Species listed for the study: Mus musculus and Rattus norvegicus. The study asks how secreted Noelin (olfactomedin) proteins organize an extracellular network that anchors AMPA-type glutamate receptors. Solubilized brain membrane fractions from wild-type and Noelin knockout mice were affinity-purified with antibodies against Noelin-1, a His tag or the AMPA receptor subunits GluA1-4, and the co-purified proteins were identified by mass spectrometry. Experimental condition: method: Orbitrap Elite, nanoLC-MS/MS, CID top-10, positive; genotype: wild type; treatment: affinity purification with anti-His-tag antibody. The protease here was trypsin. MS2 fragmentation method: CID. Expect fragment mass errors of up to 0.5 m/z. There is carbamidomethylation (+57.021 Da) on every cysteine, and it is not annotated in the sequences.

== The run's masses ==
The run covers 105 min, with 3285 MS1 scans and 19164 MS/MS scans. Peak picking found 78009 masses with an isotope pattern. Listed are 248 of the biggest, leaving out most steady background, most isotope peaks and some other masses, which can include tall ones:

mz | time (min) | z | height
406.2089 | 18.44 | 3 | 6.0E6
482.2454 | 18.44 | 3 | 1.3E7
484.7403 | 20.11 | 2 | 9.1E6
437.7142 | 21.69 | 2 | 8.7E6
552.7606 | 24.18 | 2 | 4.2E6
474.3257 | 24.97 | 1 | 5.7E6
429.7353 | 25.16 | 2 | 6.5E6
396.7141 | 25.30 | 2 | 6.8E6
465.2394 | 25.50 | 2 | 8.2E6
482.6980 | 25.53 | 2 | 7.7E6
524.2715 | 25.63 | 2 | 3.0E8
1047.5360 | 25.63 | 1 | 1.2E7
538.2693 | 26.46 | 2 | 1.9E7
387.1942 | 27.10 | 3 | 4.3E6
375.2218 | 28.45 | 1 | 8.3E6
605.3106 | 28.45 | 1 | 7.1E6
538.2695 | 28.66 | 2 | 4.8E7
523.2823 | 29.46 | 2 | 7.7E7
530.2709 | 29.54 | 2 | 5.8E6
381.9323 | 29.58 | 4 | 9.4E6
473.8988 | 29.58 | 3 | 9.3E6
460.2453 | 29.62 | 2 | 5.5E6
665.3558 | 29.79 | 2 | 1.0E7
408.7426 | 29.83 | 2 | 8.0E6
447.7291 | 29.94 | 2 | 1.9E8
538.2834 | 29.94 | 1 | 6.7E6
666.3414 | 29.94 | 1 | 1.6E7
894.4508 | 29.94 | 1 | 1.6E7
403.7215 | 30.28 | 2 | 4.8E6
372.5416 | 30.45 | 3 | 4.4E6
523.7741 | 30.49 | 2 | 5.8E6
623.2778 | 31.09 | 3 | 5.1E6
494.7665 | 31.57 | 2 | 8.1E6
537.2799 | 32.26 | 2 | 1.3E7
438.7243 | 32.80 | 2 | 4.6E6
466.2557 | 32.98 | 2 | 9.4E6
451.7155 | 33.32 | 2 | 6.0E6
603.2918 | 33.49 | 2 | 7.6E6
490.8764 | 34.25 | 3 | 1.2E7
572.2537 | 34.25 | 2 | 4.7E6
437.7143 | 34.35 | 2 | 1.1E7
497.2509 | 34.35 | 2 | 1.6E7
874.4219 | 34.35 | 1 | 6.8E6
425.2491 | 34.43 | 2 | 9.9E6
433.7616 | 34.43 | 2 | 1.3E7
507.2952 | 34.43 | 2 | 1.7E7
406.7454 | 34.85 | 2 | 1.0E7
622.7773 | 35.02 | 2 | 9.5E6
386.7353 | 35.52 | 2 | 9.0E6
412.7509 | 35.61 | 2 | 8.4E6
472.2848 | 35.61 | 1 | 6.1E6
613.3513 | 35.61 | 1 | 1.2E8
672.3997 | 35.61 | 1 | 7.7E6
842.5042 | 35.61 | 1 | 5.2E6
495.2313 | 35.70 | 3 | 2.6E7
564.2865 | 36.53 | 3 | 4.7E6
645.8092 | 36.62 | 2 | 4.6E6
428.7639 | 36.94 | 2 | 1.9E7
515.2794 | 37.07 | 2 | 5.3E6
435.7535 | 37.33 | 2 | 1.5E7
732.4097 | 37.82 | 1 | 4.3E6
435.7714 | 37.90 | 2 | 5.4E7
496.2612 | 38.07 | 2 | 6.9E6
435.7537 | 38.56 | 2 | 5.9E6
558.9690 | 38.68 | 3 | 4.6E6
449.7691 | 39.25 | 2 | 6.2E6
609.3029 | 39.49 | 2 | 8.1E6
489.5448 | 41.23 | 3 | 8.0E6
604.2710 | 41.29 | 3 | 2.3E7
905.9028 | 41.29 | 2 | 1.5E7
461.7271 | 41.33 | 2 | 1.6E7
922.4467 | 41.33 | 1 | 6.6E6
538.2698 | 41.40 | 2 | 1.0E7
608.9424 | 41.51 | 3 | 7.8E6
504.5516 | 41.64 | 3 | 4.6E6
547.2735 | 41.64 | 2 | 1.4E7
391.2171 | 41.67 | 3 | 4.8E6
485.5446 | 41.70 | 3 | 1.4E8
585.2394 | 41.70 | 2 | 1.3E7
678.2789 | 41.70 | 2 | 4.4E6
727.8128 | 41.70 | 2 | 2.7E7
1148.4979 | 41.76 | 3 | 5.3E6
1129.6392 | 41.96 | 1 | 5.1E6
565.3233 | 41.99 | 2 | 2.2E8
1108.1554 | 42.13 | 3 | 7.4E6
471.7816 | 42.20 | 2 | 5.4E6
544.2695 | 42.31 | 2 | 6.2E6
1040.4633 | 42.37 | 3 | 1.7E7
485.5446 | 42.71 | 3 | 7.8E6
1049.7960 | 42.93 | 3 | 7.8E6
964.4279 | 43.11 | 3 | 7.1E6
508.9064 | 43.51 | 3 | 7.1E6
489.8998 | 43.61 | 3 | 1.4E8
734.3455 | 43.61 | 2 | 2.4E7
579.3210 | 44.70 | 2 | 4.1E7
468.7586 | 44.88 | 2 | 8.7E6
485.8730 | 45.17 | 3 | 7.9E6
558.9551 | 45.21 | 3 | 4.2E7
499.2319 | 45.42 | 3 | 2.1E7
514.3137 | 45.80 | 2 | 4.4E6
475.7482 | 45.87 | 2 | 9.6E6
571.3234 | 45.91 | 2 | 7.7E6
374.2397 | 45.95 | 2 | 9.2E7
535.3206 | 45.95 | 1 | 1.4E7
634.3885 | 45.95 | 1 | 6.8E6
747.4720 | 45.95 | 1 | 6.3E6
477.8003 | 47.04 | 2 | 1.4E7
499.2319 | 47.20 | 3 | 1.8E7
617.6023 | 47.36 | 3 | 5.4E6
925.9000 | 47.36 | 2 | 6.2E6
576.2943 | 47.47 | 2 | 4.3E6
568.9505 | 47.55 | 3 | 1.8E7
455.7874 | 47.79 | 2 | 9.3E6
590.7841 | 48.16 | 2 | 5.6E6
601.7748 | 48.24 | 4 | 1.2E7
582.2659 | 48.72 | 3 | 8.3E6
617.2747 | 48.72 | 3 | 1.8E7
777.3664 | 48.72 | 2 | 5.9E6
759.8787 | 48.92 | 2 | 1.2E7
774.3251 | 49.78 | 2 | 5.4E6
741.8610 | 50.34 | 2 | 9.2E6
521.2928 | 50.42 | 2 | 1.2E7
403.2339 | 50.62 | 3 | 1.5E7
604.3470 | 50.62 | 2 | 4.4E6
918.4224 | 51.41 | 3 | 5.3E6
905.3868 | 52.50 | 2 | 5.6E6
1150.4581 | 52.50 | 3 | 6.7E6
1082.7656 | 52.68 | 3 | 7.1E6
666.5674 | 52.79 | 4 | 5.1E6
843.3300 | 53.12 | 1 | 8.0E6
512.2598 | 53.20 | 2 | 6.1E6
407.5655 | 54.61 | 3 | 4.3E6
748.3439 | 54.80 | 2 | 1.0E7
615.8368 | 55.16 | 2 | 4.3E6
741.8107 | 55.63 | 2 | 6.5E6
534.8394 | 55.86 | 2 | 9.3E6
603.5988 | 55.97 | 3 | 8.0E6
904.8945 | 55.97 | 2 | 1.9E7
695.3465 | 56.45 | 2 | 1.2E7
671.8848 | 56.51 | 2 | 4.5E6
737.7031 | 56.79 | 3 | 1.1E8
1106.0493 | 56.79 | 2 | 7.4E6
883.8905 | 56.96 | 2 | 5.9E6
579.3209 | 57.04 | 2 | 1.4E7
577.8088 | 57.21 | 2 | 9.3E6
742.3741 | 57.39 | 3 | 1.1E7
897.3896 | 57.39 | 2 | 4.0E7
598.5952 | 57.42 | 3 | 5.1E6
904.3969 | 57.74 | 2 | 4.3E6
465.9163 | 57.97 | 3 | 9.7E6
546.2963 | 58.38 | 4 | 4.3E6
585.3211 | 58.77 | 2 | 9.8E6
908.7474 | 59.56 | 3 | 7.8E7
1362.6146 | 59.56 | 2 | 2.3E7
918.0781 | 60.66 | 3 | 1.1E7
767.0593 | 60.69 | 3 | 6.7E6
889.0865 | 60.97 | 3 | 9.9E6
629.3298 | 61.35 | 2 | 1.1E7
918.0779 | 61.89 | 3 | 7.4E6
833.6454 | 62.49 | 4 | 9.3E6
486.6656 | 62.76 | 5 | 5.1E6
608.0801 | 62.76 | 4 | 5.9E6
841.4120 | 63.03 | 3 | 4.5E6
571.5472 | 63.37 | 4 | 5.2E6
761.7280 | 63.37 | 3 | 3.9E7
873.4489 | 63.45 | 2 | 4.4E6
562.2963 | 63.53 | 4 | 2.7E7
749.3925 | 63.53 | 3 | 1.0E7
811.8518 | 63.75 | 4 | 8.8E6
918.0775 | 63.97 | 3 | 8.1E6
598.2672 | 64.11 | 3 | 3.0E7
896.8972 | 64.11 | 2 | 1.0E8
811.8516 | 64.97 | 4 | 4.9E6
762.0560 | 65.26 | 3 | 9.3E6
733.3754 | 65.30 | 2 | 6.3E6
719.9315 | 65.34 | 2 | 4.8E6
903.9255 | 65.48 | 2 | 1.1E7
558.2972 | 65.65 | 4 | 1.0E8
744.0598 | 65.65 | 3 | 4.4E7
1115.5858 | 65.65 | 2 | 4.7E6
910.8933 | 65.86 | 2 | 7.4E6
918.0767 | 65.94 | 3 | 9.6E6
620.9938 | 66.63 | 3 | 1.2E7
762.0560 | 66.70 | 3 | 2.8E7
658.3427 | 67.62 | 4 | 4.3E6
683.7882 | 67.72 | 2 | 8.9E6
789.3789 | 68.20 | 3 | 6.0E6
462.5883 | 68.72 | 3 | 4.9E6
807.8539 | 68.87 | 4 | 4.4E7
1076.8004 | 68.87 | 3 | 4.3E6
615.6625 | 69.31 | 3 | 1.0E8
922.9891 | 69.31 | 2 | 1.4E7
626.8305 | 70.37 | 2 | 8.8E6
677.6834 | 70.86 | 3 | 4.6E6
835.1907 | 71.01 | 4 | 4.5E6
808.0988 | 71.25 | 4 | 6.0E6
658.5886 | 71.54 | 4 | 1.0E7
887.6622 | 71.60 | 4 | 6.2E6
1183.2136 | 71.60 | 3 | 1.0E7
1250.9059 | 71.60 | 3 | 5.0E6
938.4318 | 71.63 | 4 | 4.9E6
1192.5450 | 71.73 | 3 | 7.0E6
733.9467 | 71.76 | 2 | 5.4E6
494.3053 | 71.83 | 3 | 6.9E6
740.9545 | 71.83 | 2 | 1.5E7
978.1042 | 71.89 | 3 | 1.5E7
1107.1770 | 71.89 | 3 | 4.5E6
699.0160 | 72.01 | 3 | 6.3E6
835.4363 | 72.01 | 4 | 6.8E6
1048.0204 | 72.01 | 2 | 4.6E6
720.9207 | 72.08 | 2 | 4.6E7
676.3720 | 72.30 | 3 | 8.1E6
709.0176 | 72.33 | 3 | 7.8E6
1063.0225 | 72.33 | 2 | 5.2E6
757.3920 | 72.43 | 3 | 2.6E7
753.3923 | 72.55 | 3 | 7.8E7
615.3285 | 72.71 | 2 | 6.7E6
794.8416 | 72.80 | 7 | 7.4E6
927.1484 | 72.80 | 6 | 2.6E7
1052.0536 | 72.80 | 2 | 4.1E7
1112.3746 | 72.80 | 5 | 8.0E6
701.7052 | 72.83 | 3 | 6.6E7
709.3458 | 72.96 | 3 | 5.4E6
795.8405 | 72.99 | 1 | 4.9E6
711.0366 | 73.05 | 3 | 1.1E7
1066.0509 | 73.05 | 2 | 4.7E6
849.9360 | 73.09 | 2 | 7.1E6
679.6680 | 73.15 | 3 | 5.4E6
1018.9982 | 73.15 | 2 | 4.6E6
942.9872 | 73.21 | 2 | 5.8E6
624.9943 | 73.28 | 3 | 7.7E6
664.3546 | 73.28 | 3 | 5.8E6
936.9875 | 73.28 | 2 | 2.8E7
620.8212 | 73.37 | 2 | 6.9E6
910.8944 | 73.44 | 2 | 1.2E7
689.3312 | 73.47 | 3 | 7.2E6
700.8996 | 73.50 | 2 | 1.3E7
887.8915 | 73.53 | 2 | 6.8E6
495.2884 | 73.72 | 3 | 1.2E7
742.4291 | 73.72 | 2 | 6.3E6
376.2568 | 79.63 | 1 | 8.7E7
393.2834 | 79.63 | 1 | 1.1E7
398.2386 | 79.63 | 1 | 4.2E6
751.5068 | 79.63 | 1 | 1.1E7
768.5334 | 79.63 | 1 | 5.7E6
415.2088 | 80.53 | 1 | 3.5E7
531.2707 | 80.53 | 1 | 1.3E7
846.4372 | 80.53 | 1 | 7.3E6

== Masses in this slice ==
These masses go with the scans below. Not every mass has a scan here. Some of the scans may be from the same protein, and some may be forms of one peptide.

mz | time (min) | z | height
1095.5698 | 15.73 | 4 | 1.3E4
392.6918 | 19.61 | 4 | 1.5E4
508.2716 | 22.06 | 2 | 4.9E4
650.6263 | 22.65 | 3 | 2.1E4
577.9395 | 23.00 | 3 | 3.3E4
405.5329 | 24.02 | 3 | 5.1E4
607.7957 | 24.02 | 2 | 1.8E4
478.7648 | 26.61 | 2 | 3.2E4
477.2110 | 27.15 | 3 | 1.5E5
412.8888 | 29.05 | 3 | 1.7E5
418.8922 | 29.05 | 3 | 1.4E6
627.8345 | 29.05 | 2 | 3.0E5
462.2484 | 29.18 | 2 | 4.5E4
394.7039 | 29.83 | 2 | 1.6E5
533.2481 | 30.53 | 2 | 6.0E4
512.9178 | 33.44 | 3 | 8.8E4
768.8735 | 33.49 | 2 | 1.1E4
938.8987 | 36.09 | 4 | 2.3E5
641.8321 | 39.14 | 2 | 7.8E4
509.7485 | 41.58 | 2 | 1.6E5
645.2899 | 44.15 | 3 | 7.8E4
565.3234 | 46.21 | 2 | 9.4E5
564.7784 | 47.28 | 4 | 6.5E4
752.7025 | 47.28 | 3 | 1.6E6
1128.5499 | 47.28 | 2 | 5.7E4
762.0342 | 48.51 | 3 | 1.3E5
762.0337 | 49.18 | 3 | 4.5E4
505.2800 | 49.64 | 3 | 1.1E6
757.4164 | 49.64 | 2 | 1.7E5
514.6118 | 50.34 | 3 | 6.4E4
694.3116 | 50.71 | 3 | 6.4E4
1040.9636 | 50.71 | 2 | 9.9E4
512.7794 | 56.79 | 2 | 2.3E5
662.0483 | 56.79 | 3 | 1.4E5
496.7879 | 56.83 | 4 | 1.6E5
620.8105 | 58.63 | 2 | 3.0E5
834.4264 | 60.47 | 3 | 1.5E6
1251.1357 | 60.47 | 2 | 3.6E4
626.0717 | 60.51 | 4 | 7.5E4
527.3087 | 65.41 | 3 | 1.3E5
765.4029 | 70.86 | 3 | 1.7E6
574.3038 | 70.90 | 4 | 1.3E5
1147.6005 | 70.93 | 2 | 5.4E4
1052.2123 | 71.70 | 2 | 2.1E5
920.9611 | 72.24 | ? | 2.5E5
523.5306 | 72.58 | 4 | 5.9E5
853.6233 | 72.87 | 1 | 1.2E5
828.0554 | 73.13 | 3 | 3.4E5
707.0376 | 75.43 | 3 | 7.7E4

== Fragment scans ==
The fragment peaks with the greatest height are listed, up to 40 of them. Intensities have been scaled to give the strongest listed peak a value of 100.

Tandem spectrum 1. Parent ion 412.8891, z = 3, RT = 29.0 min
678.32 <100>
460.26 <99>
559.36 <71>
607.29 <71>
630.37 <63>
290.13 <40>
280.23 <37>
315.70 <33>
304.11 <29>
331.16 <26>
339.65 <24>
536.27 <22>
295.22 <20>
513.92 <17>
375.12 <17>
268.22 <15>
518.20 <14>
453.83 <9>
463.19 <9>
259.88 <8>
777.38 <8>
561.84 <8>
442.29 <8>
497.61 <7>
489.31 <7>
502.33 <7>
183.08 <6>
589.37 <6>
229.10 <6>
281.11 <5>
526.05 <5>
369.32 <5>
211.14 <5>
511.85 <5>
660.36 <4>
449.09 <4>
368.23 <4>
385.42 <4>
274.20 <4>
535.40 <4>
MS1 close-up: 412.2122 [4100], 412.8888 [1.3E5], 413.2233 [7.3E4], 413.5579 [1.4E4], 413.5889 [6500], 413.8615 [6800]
Hits: {"E[Dehydrated]VTHSAAVEALK": 0.55, "EVT[Dehydrated]HSAAVEALK": 0.30}
Same sequence; the site is what is uncertain.
Fragment ions under the best match:
183.08: a2
211.14: b2
280.23: y5^2+
295.22: b6-18^2+
304.11: b6^2+
315.70: y6^2+
331.16: y3
339.65: b7^2+
442.29: y4-18
449.09: b4
453.83: b9^2+
460.26: y4
463.19: y9^2+
489.31: b10^2+
513.92: y10^2+
518.20: b5-18
536.27: b5
559.36: y5
607.29: b6
630.37: y6
660.36: b7-18
678.32: b7
777.38: b8

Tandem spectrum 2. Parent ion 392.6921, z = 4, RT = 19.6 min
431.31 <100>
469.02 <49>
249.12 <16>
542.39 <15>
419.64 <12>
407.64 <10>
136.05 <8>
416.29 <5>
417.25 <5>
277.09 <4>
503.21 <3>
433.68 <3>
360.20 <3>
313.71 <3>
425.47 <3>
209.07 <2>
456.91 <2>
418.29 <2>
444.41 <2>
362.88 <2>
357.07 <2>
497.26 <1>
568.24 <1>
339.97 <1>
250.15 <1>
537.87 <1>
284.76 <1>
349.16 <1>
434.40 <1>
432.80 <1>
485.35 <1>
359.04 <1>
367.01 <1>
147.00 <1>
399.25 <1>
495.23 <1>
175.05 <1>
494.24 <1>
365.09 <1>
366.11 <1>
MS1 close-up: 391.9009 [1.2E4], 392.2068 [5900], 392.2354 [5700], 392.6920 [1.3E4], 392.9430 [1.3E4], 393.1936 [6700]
Hits: {"YLAHGCVAQAHGQR": 0.99}
Fragment ions:
249.12: a2 or y4^2+
277.09: b2
360.20: y3
407.64: y11^3+
431.31: y12^3+
433.68: y8^2+
469.02: y13^3+
542.39: y10^2+ or b5

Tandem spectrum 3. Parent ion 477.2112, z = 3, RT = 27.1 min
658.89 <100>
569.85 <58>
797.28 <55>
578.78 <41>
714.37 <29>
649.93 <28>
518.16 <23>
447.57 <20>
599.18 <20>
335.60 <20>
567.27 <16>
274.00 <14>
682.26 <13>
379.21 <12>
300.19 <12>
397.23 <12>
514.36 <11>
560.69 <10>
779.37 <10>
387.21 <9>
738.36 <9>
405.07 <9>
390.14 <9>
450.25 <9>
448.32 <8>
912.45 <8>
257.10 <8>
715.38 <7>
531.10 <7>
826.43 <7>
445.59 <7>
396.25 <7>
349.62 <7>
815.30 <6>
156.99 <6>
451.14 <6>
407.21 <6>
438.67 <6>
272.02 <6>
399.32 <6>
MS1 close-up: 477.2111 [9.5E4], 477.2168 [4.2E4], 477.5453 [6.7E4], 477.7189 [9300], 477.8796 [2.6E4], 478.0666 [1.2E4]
Hits: {"ICEDPTDSDLHK": 0.99}
Fragment ions:
274.00: b2
300.19: y5^2+
379.21: y3-18
397.23: y3
399.32: y7-18^2+
407.21: b7-18^2+
514.36: y9^2+
518.16: b4
569.85: y10-18^2+
578.78: y10^2+
599.18: y5
649.93: y11-18^2+
658.89: y11^2+
714.37: y6
715.38: y6 isotope
815.30: y7
912.45: y8

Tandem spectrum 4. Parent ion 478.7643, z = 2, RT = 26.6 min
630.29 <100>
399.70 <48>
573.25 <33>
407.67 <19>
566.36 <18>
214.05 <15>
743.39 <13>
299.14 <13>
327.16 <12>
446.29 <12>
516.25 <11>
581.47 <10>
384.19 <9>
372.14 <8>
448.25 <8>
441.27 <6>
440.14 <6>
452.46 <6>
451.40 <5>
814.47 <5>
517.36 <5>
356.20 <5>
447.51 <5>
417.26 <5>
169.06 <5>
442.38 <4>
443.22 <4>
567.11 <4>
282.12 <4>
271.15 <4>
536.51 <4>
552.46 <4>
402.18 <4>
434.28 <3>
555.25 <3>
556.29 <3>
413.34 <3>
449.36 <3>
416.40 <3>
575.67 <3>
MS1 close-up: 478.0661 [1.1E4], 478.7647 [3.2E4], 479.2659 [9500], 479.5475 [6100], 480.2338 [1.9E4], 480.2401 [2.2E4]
Hits: {"AAALGGGGGGLR": 0.99}
Fragment ions:
214.05: b3
271.15: y2-17
299.14: a4
327.16: b4
356.20: a5
372.14: y9^2+
384.19: b5
402.18: y4
407.67: y10^2+
516.25: y6
555.25: b8
573.25: y7
630.29: y8
743.39: y9
814.47: y10

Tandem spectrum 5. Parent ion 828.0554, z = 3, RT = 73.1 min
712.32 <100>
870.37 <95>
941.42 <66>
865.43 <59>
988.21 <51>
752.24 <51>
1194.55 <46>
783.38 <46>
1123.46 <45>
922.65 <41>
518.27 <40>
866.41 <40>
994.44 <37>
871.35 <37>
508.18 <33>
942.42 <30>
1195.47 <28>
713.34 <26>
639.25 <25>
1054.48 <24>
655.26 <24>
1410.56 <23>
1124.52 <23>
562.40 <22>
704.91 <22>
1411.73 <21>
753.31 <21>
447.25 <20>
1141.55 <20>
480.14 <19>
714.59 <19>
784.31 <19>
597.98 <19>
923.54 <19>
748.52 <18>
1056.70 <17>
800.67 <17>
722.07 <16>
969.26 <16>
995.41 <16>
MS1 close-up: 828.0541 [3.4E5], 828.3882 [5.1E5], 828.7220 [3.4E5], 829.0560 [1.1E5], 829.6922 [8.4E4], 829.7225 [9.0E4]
Hits: {"[Gln->pyro-Glu]-QQMHMLLEEAFSLASAGHAGQSR": 0.99}
Fragment ions:
447.25: y4
480.14: a4
508.18: b4
518.27: y5
562.40: b9^2+ or y12-18^2+
597.98: b10^2+
639.25: b5
655.26: y6
704.91: y20^3+
712.32: y7
713.34: y7 isotope
748.52: y21^3+
752.24: b6
753.31: b6 isotope
783.38: y8
784.31: y8 isotope
865.43: b7
866.41: b7 isotope
870.37: y9
871.35: y9 isotope
922.65: y18^2+
941.42: y10
942.42: y10 isotope
988.21: y19^2+
994.44: b8
995.41: b8 isotope
1054.48: y11
1056.70: y20^2+
1123.46: b9
1124.52: b9 isotope
1141.55: y12
1194.55: b10
1195.47: b10 isotope
1410.56: b12-18
1411.73: b12-18 isotope

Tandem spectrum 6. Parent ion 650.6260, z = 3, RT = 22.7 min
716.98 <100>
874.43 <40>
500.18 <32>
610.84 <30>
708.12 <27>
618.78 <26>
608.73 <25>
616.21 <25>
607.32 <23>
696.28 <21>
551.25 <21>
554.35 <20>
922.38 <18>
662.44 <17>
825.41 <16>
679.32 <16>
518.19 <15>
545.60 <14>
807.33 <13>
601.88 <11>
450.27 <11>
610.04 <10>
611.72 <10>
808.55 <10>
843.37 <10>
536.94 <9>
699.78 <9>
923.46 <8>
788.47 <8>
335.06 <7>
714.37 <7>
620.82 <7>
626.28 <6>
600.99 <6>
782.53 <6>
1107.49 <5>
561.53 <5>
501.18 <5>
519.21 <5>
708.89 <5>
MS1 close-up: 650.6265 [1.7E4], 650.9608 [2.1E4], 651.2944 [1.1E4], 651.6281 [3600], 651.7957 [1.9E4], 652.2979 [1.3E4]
Hits: {"EKEMPVEGQDQQTDSTK": 0.99}
Fragment ions:
335.06: y3
450.27: y4
500.18: b4-18
518.19: b4
519.21: b4 isotope
551.25: y5
554.35: y10^2+
618.78: y11^2+
679.32: y6
696.28: b6-18
714.37: b6
716.98: y13^2+
782.53: y14^2+
807.33: y7
825.41: b7-18
843.37: b7
922.38: y8
923.46: y8 isotope
1107.49: y10

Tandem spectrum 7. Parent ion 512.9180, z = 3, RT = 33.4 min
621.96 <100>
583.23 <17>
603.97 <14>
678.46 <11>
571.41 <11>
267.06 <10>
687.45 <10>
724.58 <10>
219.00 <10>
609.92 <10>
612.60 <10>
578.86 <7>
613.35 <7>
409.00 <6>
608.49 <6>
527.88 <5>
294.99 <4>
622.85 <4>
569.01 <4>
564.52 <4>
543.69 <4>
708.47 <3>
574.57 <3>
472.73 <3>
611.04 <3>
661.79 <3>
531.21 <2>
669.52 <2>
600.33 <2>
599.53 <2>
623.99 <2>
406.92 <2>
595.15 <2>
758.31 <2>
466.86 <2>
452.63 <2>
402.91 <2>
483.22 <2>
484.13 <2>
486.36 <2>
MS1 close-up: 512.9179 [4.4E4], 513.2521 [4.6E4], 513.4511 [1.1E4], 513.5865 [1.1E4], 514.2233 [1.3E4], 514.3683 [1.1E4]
Hits: {"YMTSGQGSLTLNHK": 0.90}
Fragment ions:
267.06: a2 or y2-17
294.99: b2
483.22: b4
527.88: y10^2+
571.41: y11^2+
621.96: y12^2+
678.46: y13-18^2+

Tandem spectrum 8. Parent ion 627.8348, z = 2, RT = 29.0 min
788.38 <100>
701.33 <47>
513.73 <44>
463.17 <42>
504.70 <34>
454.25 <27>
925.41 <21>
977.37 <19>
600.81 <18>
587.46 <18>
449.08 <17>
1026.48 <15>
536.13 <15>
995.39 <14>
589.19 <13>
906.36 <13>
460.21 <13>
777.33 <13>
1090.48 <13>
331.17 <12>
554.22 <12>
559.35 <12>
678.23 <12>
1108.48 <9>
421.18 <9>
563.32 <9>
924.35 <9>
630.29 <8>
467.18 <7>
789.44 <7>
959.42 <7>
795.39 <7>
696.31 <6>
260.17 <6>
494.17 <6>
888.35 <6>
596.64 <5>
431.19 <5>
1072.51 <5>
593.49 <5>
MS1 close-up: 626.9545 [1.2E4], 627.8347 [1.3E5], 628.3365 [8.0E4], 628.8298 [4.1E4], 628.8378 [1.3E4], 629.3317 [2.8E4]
Hits: {"EVTHSAAVEALK": 0.99}
Fragment ions:
260.17: y2
331.17: y3
449.08: b4-18
460.21: y4
463.17: y9^2+
467.18: b4
504.70: y10-18^2+
513.73: y10^2+
536.13: b5-18
554.22: b5
559.35: y5
563.32: y11^2+
630.29: y6
678.23: b7-18
696.31: b7
701.33: y7
777.33: b8-18
788.38: y8
789.44: y8 isotope
795.39: b8
906.36: b9-18
924.35: b9
925.41: y9
977.37: b10-18
995.39: b10
1026.48: y10
1090.48: b11-18
1108.48: b11

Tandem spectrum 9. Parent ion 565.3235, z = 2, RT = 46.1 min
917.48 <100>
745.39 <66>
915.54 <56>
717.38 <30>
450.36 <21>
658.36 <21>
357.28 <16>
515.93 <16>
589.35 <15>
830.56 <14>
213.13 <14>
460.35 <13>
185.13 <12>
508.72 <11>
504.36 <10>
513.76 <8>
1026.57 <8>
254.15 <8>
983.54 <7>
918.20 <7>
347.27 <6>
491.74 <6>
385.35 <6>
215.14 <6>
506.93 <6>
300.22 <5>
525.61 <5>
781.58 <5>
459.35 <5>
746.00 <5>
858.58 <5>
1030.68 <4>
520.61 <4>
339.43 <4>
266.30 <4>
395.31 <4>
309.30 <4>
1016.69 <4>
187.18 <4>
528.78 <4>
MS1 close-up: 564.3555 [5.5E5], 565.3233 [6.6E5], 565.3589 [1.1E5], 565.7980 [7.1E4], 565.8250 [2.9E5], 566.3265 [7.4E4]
Hits: {"VLSLQEEIAK": 0.98}
Fragment ions:
185.13: a2
213.13: b2
300.22: b3
385.35: a4
395.31: b4-18
450.36: y8-18^2+
459.35: y8^2+
460.35: y4
506.93: y9-18^2+
515.93: y9^2+
589.35: y5
717.38: y6
830.56: y7
917.48: y8
983.54: b9
1030.68: y9

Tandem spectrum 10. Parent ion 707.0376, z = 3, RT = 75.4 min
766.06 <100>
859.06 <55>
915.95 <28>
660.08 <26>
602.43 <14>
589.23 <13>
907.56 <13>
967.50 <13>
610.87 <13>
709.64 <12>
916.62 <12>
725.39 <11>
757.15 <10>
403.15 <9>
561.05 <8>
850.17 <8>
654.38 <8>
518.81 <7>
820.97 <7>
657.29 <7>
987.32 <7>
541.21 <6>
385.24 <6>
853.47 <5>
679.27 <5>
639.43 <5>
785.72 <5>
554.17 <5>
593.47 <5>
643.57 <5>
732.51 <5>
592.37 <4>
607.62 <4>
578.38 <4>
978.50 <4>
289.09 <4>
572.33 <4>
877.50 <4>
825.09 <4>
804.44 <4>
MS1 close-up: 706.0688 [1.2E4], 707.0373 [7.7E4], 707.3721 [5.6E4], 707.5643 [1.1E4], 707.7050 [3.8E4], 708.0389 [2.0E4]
Hits: {"[Formyl]-LFNWIVDHVNQALHSAVK": 0.85}
Fragment ions:
289.09: b2
385.24: b3-18
403.15: b3
541.21: y5
589.23: b4
602.43: y11^2+
654.38: y6
660.08: y12^2+ or y17^3+
709.64: y13^2+
725.39: y7
766.06: y14^2+
853.47: y8
859.06: y15^2+
915.95: y16^2+
967.50: y9

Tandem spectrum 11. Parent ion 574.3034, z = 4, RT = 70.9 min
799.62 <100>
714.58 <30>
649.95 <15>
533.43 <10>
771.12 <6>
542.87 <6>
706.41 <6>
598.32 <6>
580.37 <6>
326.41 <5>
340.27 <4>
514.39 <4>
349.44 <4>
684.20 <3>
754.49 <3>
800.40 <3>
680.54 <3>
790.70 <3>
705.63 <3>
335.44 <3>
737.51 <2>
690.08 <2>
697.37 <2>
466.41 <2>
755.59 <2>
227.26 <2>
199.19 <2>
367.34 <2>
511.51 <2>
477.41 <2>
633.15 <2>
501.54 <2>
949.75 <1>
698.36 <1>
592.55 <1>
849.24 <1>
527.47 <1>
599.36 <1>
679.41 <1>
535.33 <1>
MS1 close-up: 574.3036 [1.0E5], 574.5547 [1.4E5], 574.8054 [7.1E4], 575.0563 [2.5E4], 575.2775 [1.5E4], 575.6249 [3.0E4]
Hits: {"ILAVNSVGLEDVMHEDAVAALK": 0.99}
Fragment ions:
514.39: y14^3+
533.43: y15^3+
542.87: y10^2+
580.37: b6-18
598.32: b6
599.36: b6 isotope
649.95: y12^2+
714.58: y13^2+
737.51: b8-17
754.49: b8
755.59: b8 isotope
771.12: y14^2+
799.62: y15^2+

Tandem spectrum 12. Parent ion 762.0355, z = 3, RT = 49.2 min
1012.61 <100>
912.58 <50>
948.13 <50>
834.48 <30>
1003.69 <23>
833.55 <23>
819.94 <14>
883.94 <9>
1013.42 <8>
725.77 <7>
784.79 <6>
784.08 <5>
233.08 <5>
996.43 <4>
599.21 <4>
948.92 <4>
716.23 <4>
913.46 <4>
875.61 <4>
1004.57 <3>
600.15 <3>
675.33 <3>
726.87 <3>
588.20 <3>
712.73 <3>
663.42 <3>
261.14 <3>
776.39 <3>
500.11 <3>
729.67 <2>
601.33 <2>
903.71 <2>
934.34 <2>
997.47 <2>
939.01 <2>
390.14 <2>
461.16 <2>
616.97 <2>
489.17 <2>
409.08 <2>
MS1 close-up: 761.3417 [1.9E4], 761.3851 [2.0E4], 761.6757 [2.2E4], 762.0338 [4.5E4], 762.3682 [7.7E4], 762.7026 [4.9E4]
Hits: {"FIEAGQYNS[Formyl]HLYGTSVQSVR": 0.80}
Fragment ions:
233.08: a2
261.14: b2
390.14: b3
461.16: b4
489.17: y4
500.11: b5-18
675.33: y6
776.39: y7
819.94: y14^2+
833.55: y8
883.94: y15^2+
912.58: y16^2+
948.13: y17^2+
996.43: y9
997.47: y9 isotope
1003.69: y18-18^2+
1012.61: y18^2+

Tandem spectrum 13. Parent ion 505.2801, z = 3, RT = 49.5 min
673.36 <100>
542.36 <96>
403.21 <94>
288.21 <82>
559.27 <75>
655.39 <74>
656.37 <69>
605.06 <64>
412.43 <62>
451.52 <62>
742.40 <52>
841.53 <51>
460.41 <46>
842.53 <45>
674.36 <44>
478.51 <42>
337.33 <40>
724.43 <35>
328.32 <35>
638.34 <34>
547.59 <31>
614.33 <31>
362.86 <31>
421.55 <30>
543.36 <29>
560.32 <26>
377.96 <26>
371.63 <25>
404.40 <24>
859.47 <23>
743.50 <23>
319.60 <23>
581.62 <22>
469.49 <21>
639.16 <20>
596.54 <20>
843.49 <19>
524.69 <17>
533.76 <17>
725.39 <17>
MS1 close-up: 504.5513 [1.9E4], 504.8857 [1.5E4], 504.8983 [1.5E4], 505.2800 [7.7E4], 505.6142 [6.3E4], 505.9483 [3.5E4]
Hits: {"KGDQILSVNGVDLR": 0.99}
Fragment ions:
288.21: y2
328.32: b6^2+
337.33: y6^2+
371.63: b7^2+
377.96: y7-18^2+
403.21: y3
404.40: y3 isotope
421.55: b8^2+ or y8-18^2+
469.49: b9-18^2+
478.51: b9^2+
542.36: b5
559.27: y5
560.32: y5 isotope
655.39: b6
673.36: y6
674.36: y6 isotope
742.40: b7
743.50: b7 isotope
841.53: b8
859.47: y8

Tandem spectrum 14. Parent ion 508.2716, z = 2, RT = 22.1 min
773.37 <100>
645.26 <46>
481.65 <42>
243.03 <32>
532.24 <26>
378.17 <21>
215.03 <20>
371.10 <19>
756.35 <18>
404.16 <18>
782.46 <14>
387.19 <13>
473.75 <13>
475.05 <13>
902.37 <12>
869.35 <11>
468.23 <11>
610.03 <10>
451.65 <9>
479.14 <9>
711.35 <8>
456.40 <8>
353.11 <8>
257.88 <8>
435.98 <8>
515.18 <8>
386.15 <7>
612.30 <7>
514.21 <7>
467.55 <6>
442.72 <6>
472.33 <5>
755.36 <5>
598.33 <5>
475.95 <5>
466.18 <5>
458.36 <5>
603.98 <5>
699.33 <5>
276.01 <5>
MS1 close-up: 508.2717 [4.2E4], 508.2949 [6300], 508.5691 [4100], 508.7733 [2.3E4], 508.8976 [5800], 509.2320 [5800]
Hits: {"IEQLQQEK": 0.99}
Fragment ions:
215.03: a2
243.03: b2
276.01: y2
353.11: b3-18
371.10: b3
378.17: y6-18^2+
386.15: y3-18
387.19: y6^2+ or y3-17
404.16: y3
442.72: y7-18^2+
451.65: y7^2+
466.18: b4-18
514.21: y4-18
515.18: y4-17
532.24: y4
612.30: b5
645.26: y5
755.36: y6-18
756.35: y6-17
773.37: y6
869.35: b7
902.37: y7

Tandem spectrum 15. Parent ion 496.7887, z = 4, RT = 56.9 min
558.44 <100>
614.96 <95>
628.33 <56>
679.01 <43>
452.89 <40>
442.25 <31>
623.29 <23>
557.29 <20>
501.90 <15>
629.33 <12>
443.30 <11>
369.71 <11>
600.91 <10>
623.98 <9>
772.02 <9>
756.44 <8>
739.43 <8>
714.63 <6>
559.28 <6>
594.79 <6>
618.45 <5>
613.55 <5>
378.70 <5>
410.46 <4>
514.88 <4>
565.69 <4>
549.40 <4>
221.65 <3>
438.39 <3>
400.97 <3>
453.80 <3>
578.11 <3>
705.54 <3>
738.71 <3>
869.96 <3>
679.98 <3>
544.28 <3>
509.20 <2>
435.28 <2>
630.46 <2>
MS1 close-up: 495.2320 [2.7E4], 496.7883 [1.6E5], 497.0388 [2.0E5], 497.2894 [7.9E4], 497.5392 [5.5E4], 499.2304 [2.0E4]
Hits: {"MALTLHHVVLLQADPVVK": 0.99}
Fragment ions:
221.65: y4^2+
378.70: y7^2+
435.28: y8^2+
442.25: y4
443.30: y4 isotope
501.90: b9^2+
557.29: y5
558.44: b10^2+
614.96: b11^2+
628.33: y6
629.33: y6 isotope
679.01: b12^2+
714.63: b13^2+
739.43: y7-17
756.44: y7
772.02: b14^2+
869.96: b16^2+

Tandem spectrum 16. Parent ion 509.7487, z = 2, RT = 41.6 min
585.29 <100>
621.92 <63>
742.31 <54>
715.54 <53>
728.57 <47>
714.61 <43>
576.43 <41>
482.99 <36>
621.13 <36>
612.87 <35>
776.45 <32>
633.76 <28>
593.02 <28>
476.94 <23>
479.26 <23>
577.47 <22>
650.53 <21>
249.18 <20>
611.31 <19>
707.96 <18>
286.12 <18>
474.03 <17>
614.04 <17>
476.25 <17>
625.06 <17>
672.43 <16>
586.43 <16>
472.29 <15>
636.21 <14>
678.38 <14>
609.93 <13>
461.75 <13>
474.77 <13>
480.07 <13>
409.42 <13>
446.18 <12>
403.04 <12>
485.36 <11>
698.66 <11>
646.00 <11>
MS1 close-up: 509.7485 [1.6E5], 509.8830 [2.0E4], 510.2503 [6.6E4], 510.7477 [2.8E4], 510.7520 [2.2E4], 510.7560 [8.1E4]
Hits: no confident match

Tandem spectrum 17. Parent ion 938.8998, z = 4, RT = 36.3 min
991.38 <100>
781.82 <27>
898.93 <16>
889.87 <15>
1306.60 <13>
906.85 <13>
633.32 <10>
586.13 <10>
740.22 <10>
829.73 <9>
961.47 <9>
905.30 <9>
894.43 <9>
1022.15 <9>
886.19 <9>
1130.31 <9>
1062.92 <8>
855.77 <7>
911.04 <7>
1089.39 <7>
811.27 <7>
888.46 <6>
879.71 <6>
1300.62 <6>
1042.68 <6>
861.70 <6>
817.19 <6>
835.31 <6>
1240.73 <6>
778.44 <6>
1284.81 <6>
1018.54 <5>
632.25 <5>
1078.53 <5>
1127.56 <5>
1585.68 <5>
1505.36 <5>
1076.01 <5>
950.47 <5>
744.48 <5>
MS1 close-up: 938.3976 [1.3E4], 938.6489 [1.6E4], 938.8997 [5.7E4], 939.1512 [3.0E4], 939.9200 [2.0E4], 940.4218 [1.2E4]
Hits: {"LSFQRDFSGQHNSYSGQSSSYGEQNSDSHQSSGR as its M+1 isotope": 0.40}
Fragment ions:
632.25: b5
740.22: y7-18
817.19: y23^3+
894.43: b7
906.85: y17^2+
961.47: b17-18^2+
991.38: y19-17^2+

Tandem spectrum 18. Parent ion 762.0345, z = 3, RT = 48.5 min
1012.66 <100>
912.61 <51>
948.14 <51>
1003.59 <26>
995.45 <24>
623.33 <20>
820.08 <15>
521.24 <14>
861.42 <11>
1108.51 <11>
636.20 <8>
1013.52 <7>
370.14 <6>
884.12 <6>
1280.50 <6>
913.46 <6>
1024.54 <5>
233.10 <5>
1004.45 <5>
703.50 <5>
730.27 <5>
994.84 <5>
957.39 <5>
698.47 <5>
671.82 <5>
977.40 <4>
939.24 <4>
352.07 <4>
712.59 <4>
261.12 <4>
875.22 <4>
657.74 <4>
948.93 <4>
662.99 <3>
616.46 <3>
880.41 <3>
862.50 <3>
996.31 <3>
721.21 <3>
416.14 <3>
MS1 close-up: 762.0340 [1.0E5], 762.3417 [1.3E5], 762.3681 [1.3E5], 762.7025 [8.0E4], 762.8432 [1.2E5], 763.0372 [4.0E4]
Hits: {"FIEAGQYNSHLYGTSVQS[Formyl]VR": 0.30, "FIEAGQYNSHLYGTS[Formyl]VQSVR": 0.05}
Same sequence; the site is what is uncertain.
Fragment ions under the best match:
233.10: a2
261.12: b2
616.46: y5
712.59: b12^2+
820.08: y14^2+
861.42: y8
862.50: y8 isotope
884.12: y15^2+
912.61: y16^2+
948.14: y17^2+
1003.59: y18-18^2+
1012.66: y18^2+
1024.54: y9

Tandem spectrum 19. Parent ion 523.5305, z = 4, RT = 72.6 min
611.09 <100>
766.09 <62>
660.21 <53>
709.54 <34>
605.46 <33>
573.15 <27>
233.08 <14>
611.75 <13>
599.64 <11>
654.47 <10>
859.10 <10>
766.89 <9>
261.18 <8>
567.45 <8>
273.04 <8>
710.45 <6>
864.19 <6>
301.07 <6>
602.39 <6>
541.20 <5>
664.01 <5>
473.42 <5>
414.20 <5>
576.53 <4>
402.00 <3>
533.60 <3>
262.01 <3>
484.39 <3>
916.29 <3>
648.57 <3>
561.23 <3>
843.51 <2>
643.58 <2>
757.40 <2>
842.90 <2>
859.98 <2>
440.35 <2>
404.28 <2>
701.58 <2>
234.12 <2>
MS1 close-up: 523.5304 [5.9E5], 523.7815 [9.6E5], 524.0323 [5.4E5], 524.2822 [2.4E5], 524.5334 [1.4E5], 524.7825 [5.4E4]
Compared with scan 10, this peptide measures about 28.00 Da lighter. The peaks in common include scan 10's y5, y6, y11^2+, y13^2+, y14^2+, y15^2+ and y16^2+. Moved by the same mass: scan 10's b2 to 261.18, b4 to 561.23.
Hits: {"LFNWIVDHVNQALHSAVK": 0.99}
Fragment ions:
233.08: a2
261.18: b2
404.28: y4
473.42: y13^3+
484.39: y9^2+
541.20: y5
561.23: b4
573.15: y15^3+
602.39: y11^2+
611.09: y16^3+ or b10-18^2+
654.47: y6
660.21: y12^2+ or y17^3+
709.54: y13^2+
766.09: y14^2+
859.10: y15^2+
916.29: y16^2+

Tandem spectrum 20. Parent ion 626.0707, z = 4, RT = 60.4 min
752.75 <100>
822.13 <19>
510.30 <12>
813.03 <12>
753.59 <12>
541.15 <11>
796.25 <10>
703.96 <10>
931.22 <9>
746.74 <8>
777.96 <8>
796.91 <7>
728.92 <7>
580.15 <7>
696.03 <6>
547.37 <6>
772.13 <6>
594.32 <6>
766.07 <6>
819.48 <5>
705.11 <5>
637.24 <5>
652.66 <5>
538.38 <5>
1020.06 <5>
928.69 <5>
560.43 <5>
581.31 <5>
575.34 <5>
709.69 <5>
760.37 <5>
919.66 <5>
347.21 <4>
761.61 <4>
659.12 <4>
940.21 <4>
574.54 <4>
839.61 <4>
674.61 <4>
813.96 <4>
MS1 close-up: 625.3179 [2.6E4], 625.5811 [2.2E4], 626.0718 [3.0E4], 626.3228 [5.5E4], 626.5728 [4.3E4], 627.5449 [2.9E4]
Hits: {"GLGFSIAGGVGNQHIPGDNSIYVTK": 0.99}
Fragment ions:
347.21: y3
510.30: y4
575.34: b6
703.96: y21-18^3+
760.37: b9
777.96: y23^3+
813.03: y15-18^2+
822.13: y15^2+
839.61: b18^2+
928.69: y18^2+
931.22: b20-18^2+
940.21: b20^2+

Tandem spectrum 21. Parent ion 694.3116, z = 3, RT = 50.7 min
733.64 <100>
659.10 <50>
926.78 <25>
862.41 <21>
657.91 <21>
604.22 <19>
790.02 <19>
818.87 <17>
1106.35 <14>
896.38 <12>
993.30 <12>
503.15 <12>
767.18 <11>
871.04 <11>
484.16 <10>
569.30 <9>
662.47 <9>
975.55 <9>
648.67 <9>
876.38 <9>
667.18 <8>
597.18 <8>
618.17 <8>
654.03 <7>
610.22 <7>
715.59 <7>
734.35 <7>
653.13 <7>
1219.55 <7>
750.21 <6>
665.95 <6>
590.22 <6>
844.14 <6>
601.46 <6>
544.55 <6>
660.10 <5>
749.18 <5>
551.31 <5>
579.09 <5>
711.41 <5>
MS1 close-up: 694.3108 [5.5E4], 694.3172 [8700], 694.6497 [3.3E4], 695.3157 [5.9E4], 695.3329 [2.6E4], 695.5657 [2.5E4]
Hits: {"NSGYDTEPEIIEETNVDR": 0.90}
Fragment ions:
503.15: y4
604.22: y5
657.91: y11^2+
665.95: b12-18^2+
749.18: b7-18
750.21: b7-17
767.18: b7
790.02: b14^2+
862.41: y7
896.38: b16^2+
975.55: y8 or y17-17^2+
993.30: b9
1106.35: b10
1219.55: b11

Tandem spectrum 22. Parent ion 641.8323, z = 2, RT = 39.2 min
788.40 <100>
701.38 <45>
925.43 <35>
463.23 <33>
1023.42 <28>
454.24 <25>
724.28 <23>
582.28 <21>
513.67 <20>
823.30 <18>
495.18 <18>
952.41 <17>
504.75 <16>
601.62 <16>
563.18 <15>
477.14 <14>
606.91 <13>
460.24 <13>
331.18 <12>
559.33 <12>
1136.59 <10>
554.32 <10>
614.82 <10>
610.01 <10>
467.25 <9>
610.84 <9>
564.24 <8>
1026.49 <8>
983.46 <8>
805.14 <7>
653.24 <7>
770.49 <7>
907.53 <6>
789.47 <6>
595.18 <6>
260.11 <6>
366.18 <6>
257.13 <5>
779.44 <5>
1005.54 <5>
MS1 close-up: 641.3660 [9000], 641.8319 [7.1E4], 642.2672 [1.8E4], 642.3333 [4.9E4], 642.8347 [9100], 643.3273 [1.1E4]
Compared with scan 8, the neutral mass is about 28.00 Da heavier. Recurring here: that scan's y5, y7, y8, y9, y9^2+, y10, y10^2+ and y11^2+. Moved by the same mass: that scan's b4 to 495.18, b5 to 582.28, b7 to 724.28, b8 to 823.30, b9 to 952.41.
Hits: {"[Formyl]-EVTHSAAVEALK": 0.90}
Fragment ions:
257.13: b2
260.11: y2
331.18: y3
454.24: y9-18^2+
460.24: y4
463.23: y9^2+
467.25: a4
477.14: b4-18
495.18: b4
504.75: y10-18^2+
513.67: y10^2+
554.32: a5 or y11-18^2+
559.33: y5
563.18: y11^2+
582.28: b5
653.24: b6
701.38: y7
724.28: b7
770.49: y8-18
788.40: y8
789.47: y8 isotope
823.30: b8
907.53: y9-18
925.43: y9
952.41: b9
1005.54: b10-18
1023.42: b10
1026.49: y10
1136.59: b11

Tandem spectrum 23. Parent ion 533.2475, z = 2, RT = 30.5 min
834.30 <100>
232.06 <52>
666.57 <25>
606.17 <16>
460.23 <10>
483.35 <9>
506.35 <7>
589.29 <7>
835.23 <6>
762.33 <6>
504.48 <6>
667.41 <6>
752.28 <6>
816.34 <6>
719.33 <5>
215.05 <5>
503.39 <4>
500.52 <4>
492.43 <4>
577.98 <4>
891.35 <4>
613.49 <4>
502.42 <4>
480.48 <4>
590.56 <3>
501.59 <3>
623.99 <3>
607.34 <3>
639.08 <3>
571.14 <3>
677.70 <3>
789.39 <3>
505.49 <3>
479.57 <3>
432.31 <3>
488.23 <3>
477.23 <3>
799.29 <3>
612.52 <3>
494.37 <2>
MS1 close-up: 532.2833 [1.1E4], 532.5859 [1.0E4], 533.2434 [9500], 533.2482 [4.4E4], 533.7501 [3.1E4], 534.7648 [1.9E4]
Hits: {"[Formyl]-REYEIDGR": 0.80}
Fragment ions:
215.05: y2-17
232.06: y2
460.23: y4
477.23: b3
571.14: y5-18
589.29: y5
606.17: b4
607.34: b4 isotope
719.33: b5
752.28: y6
816.34: b6-18
834.30: b6
835.23: b6 isotope
891.35: b7

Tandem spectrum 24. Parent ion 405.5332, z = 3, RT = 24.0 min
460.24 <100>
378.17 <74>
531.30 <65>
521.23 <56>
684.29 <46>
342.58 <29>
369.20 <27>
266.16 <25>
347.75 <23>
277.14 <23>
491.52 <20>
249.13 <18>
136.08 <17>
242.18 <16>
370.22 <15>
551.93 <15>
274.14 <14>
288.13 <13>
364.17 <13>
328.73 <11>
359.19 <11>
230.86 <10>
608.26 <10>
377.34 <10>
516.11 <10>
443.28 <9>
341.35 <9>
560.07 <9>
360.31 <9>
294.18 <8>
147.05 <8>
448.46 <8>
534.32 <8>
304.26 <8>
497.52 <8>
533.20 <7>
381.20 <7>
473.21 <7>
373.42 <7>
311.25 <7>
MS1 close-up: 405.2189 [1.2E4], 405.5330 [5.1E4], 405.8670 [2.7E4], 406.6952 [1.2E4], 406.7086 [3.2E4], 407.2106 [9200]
Hits: {"RGGSYYAGEVR": 0.99}
Fragment ions:
136.08: immonium Y
230.86: y4^2+
266.16: y5^2+
274.14: y2
342.58: b6^2+
347.75: y6^2+
369.20: b7-18^2+
378.17: b7^2+
460.24: y4
473.21: y8^2+
521.23: b5
531.30: y5
684.29: b6

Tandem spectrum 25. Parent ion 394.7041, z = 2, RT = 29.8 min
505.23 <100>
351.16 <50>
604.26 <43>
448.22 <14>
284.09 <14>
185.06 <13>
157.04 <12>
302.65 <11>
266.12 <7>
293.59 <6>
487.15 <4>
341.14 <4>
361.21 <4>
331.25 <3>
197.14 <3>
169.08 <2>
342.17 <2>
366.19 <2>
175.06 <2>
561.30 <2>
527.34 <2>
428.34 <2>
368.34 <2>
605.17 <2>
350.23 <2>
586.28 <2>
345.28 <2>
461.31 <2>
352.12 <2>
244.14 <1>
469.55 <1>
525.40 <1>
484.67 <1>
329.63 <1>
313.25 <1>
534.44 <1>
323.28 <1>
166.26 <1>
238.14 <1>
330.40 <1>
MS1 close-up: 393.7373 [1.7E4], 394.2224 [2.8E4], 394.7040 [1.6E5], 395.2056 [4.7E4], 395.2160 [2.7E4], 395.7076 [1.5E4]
Hits: {"SPVGSWR": 0.99}
Fragment ions:
157.04: a2 or y1-18
175.06: y1
185.06: b2
266.12: b3-18
284.09: b3
293.59: y5-18^2+
302.65: y5^2+
341.14: b4
351.16: y6^2+
361.21: y2
448.22: y3
487.15: y4-18
505.23: y4
604.26: y5
605.17: y5 isotope

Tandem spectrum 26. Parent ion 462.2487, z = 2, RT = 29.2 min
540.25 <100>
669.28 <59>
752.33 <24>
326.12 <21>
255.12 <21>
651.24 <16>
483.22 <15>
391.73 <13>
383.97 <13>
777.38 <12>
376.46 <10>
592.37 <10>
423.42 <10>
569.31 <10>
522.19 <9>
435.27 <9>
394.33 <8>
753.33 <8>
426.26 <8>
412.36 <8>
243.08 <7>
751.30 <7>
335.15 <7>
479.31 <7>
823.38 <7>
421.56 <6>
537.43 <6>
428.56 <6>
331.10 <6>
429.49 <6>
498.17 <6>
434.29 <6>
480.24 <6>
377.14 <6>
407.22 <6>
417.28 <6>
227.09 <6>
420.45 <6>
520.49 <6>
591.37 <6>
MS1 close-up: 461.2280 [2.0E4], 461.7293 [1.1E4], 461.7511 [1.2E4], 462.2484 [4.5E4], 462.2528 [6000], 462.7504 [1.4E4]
Hits: {"[Formyl]-IIEGGAAHK": 0.85}
Fragment ions:
227.09: a2
255.12: b2
326.12: y7-18^2+
335.15: y7^2+
391.73: y8^2+
426.26: y4
483.22: y5
498.17: b5
540.25: y6
569.31: b6
651.24: y7-18
669.28: y7
777.38: b8

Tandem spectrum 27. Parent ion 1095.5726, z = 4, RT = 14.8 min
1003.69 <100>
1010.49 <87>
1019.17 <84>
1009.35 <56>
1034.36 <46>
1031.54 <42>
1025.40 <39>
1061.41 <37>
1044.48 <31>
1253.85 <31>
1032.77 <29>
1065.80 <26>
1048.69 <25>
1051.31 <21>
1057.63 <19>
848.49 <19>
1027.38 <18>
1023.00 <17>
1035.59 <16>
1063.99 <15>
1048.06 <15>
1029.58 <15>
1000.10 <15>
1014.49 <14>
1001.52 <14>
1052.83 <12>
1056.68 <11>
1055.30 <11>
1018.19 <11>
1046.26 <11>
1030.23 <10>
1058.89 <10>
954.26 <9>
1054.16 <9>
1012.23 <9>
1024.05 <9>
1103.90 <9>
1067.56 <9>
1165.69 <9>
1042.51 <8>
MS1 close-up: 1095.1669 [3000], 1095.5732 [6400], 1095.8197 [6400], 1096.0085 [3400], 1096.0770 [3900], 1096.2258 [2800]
Hits: no peptide assigned

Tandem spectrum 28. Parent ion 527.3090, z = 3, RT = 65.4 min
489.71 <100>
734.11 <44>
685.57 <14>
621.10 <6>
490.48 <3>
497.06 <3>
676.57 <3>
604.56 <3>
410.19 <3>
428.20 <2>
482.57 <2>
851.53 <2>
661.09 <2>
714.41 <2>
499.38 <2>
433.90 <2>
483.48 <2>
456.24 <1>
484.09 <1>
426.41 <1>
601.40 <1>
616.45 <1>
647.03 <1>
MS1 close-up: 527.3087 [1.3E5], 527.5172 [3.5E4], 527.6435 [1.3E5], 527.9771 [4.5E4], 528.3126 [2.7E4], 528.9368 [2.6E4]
Hits: {"IPEYLIHLQNVLK": 0.99}
Fragment ions:
489.71: y12^3+
621.10: y10^2+
676.57: y11-18^2+
685.57: y11^2+
734.11: y12^2+

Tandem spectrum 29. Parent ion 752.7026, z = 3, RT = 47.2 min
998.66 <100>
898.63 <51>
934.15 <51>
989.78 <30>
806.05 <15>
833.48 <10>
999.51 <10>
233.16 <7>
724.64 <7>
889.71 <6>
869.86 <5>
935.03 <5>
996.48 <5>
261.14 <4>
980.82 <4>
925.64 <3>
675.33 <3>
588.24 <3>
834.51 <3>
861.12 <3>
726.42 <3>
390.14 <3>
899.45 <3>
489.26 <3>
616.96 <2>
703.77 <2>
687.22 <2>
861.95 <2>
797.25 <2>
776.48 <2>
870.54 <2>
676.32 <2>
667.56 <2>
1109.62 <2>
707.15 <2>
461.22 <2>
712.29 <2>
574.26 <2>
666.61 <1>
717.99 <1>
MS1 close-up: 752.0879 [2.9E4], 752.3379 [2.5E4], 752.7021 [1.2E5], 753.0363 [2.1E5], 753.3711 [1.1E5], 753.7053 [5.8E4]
Hits: {"FIEAGQYNSHLYGTSVQSVR": 0.99}
Fragment ions:
233.16: a2
261.14: b2
390.14: b3
461.22: b4
489.26: y4
588.24: y5
675.33: y6
676.32: y6 isotope
724.64: y13^2+
806.05: y14^2+
833.48: y8
834.51: y8 isotope
869.86: y15^2+
898.63: y16^2+
934.15: y17^2+
989.78: y18-18^2+ or y18-17^2+
996.48: y9
998.66: y18^2+
1109.62: y10

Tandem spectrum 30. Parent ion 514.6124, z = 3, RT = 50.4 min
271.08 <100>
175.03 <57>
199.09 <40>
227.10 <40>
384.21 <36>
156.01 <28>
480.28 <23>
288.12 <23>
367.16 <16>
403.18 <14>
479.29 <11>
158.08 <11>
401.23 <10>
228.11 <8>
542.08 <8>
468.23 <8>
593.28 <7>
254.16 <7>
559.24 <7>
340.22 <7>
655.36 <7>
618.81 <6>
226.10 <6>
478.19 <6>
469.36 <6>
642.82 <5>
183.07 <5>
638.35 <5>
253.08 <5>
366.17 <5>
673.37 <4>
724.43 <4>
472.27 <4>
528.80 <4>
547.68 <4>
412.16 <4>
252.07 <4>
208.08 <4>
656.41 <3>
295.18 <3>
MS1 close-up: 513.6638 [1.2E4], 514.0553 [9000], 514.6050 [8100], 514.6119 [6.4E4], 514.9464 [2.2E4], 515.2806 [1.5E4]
Relative to scan 13, the neutral mass is about 28.00 Da heavier. The peaks in common include scan 13's b6, y2, y3, y5 and y6.
Hits: {"KGDQILS[Formyl]VNGVDLR": 0.75}
Fragment ions:
158.08: a2
175.03: y1
288.12: y2
401.23: a4
403.18: y3
412.16: b4-17
559.24: y5
638.35: b6-17
655.36: b6
656.41: b6 isotope
673.37: y6

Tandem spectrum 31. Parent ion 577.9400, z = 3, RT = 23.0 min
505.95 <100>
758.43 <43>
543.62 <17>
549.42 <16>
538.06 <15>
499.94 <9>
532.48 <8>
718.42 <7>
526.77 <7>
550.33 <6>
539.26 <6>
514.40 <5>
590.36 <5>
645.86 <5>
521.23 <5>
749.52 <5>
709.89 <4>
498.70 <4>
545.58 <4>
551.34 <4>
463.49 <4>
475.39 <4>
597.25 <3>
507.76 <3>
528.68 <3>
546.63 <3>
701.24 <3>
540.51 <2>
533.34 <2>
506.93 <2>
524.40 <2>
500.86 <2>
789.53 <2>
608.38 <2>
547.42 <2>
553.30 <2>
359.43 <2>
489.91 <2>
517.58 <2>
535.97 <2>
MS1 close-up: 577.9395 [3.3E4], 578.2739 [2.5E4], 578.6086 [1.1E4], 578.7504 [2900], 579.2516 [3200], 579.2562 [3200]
Hits: {"DTPQERDTAQDGSAIK": 0.99}
Fragment ions:
475.39: y5
505.95: y14^3+
590.36: y6
645.86: y12^2+
709.89: y13^2+
718.42: y7
758.43: y14^2+
789.53: y8

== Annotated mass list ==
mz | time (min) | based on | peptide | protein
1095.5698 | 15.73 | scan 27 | no label | -
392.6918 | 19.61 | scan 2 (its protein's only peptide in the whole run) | YLAHGCVAQAHGQR | Disp2 (rests on one peptide)
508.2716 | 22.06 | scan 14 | IEQLQQEK | Arhgef33
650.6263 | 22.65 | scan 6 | EKEMPVEGQDQQTDSTK | Rasal2
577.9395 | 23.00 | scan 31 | DTPQERDTAQDGSAIK | RIKEN cDNA D430041D05 gene (A0A2R8VKG2)
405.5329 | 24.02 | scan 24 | RGGSYYAGEVR | Ajm1
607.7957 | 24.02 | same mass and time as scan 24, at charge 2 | RGGSYYAGEVR | Ajm1
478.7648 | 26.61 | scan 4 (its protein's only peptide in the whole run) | AAALGGGGGGLR | Kcnq5 (rests on one peptide)
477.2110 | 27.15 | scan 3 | ICEDPTDSDLHK | Rasal2
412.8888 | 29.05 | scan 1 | E[Dehydrated]VTHSAAVEALK (site uncertain) | Dlg4
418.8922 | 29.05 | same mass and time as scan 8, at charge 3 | EVTHSAAVEALK | Dlg4
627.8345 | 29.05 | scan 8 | EVTHSAAVEALK | Dlg4
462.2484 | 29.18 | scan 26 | [Formyl]-IIEGGAAHK | Dlg4 (or a close relative)
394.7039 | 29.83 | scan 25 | SPVGSWR | Arhgap32
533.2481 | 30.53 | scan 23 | [Formyl]-REYEIDGR (uncertain) | Dlg4, if the peptide is right
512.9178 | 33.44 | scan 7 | YMTSGQGSLTLNHK | Arhgap32
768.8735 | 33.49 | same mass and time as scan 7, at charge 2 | YMTSGQGSLTLNHK | Arhgap32
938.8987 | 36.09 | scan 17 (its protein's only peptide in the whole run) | LSFQRDFSGQHNSYSGQSSSYGEQNSDSHQSSGR as its M+1 isotope (only a guess) | HRNR of Homo sapiens, a contaminant, if the peptide is right (rests on one peptide)
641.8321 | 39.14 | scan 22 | [Formyl]-EVTHSAAVEALK | Dlg4
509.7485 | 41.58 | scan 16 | no label | -
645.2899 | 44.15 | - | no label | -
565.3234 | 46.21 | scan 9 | VLSLQEEIAK | Myo5a
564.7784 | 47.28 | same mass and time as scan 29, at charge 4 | FIEAGQYNSHLYGTSVQSVR | Dlg4
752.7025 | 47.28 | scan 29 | FIEAGQYNSHLYGTSVQSVR | Dlg4
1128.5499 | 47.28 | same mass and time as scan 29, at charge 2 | FIEAGQYNSHLYGTSVQSVR | Dlg4
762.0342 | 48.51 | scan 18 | FIEAGQYNSHLYGTSVQS[Formyl]VR (only a guess) | Dlg4, if the peptide is right
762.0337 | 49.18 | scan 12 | FIEAGQYNS[Formyl]HLYGTSVQSVR (uncertain) | Dlg4, if the peptide is right
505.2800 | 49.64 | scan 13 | KGDQILSVNGVDLR | Dlg4
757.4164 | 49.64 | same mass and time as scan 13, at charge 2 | KGDQILSVNGVDLR | Dlg4
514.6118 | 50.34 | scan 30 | KGDQILS[Formyl]VNGVDLR (uncertain) | Dlg4, if the peptide is right
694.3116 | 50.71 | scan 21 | NSGYDTEPEIIEETNVDR | RIKEN cDNA D430041D05 gene (A0A2R8VKG2)
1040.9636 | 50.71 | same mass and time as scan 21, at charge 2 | NSGYDTEPEIIEETNVDR | RIKEN cDNA D430041D05 gene (A0A2R8VKG2)
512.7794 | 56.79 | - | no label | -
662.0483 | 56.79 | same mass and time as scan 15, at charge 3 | MALTLHHVVLLQADPVVK | RIKEN cDNA D430041D05 gene (A0A2R8VKG2)
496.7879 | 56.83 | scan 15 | MALTLHHVVLLQADPVVK | RIKEN cDNA D430041D05 gene (A0A2R8VKG2)
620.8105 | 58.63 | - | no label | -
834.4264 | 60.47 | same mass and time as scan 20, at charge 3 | GLGFSIAGGVGNQHIPGDNSIYVTK | Dlg4 (or a close relative)
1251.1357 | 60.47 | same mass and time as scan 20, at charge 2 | GLGFSIAGGVGNQHIPGDNSIYVTK | Dlg4 (or a close relative)
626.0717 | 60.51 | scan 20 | GLGFSIAGGVGNQHIPGDNSIYVTK | Dlg4 (or a close relative)
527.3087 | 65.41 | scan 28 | IPEYLIHLQNVLK | Arhgef33
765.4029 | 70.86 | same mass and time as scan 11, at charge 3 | ILAVNSVGLEDVMHEDAVAALK | Dlg4
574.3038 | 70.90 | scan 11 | ILAVNSVGLEDVMHEDAVAALK | Dlg4
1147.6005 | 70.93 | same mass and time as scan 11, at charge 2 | ILAVNSVGLEDVMHEDAVAALK | Dlg4
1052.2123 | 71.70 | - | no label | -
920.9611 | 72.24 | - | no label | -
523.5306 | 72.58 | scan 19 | LFNWIVDHVNQALHSAVK | Myo5a
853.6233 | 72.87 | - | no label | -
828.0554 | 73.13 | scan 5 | [Gln->pyro-Glu]-QQMHMLLEEAFSLASAGHAGQSR | RIKEN cDNA D430041D05 gene (A0A2R8VKG2)
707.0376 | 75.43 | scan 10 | [Formyl]-LFNWIVDHVNQALHSAVK | Myo5a

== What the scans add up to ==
- Scans 1, 8, 11, 13, 20, 22, 26 and 29: 6 peptides of Disks large homolog 4 (Dlg4, Q62108). These scans cover residues 127-138, 169-202, 212-233, 355-368 and 598-617 of its 724 residues. 2 of the peptides could also come from a close relative. Scans 12, 18, 23 and 30 may belong here too.
- Scans 3 and 6: 2 peptides of RAS protein activator like 2 (Rasal2, E9PW37). These scans cover residues 108-124 and 796-807 of its 1286 residues.
- Scans 5, 15, 21 and 31: 4 peptides of RIKEN cDNA D430041D05 gene (D430041D05Rik, A0A2R8VKG2). These scans cover residues 1408-1425, 1513-1528, 1752-1769 and 1802-1824 of its 2099 residues.
- Scans 7 and 25: 2 peptides of Rho GTPase-activating protein 32 (Arhgap32, Q811P8). These scans cover residues 655-661 and 1929-1942 of its 2089 residues.
- Scans 9, 10 and 19: 2 peptides of Unconventional myosin-Va (Myo5a, Q99104). These scans cover residues 411-428 and 985-994 of its 1853 residues.
- Scans 14 and 28: 2 peptides of Rho guanine nucleotide exchange factor 33 (Arhgef33, Q8BW86). These scans cover residues 104-111 and 407-419 of its 850 residues.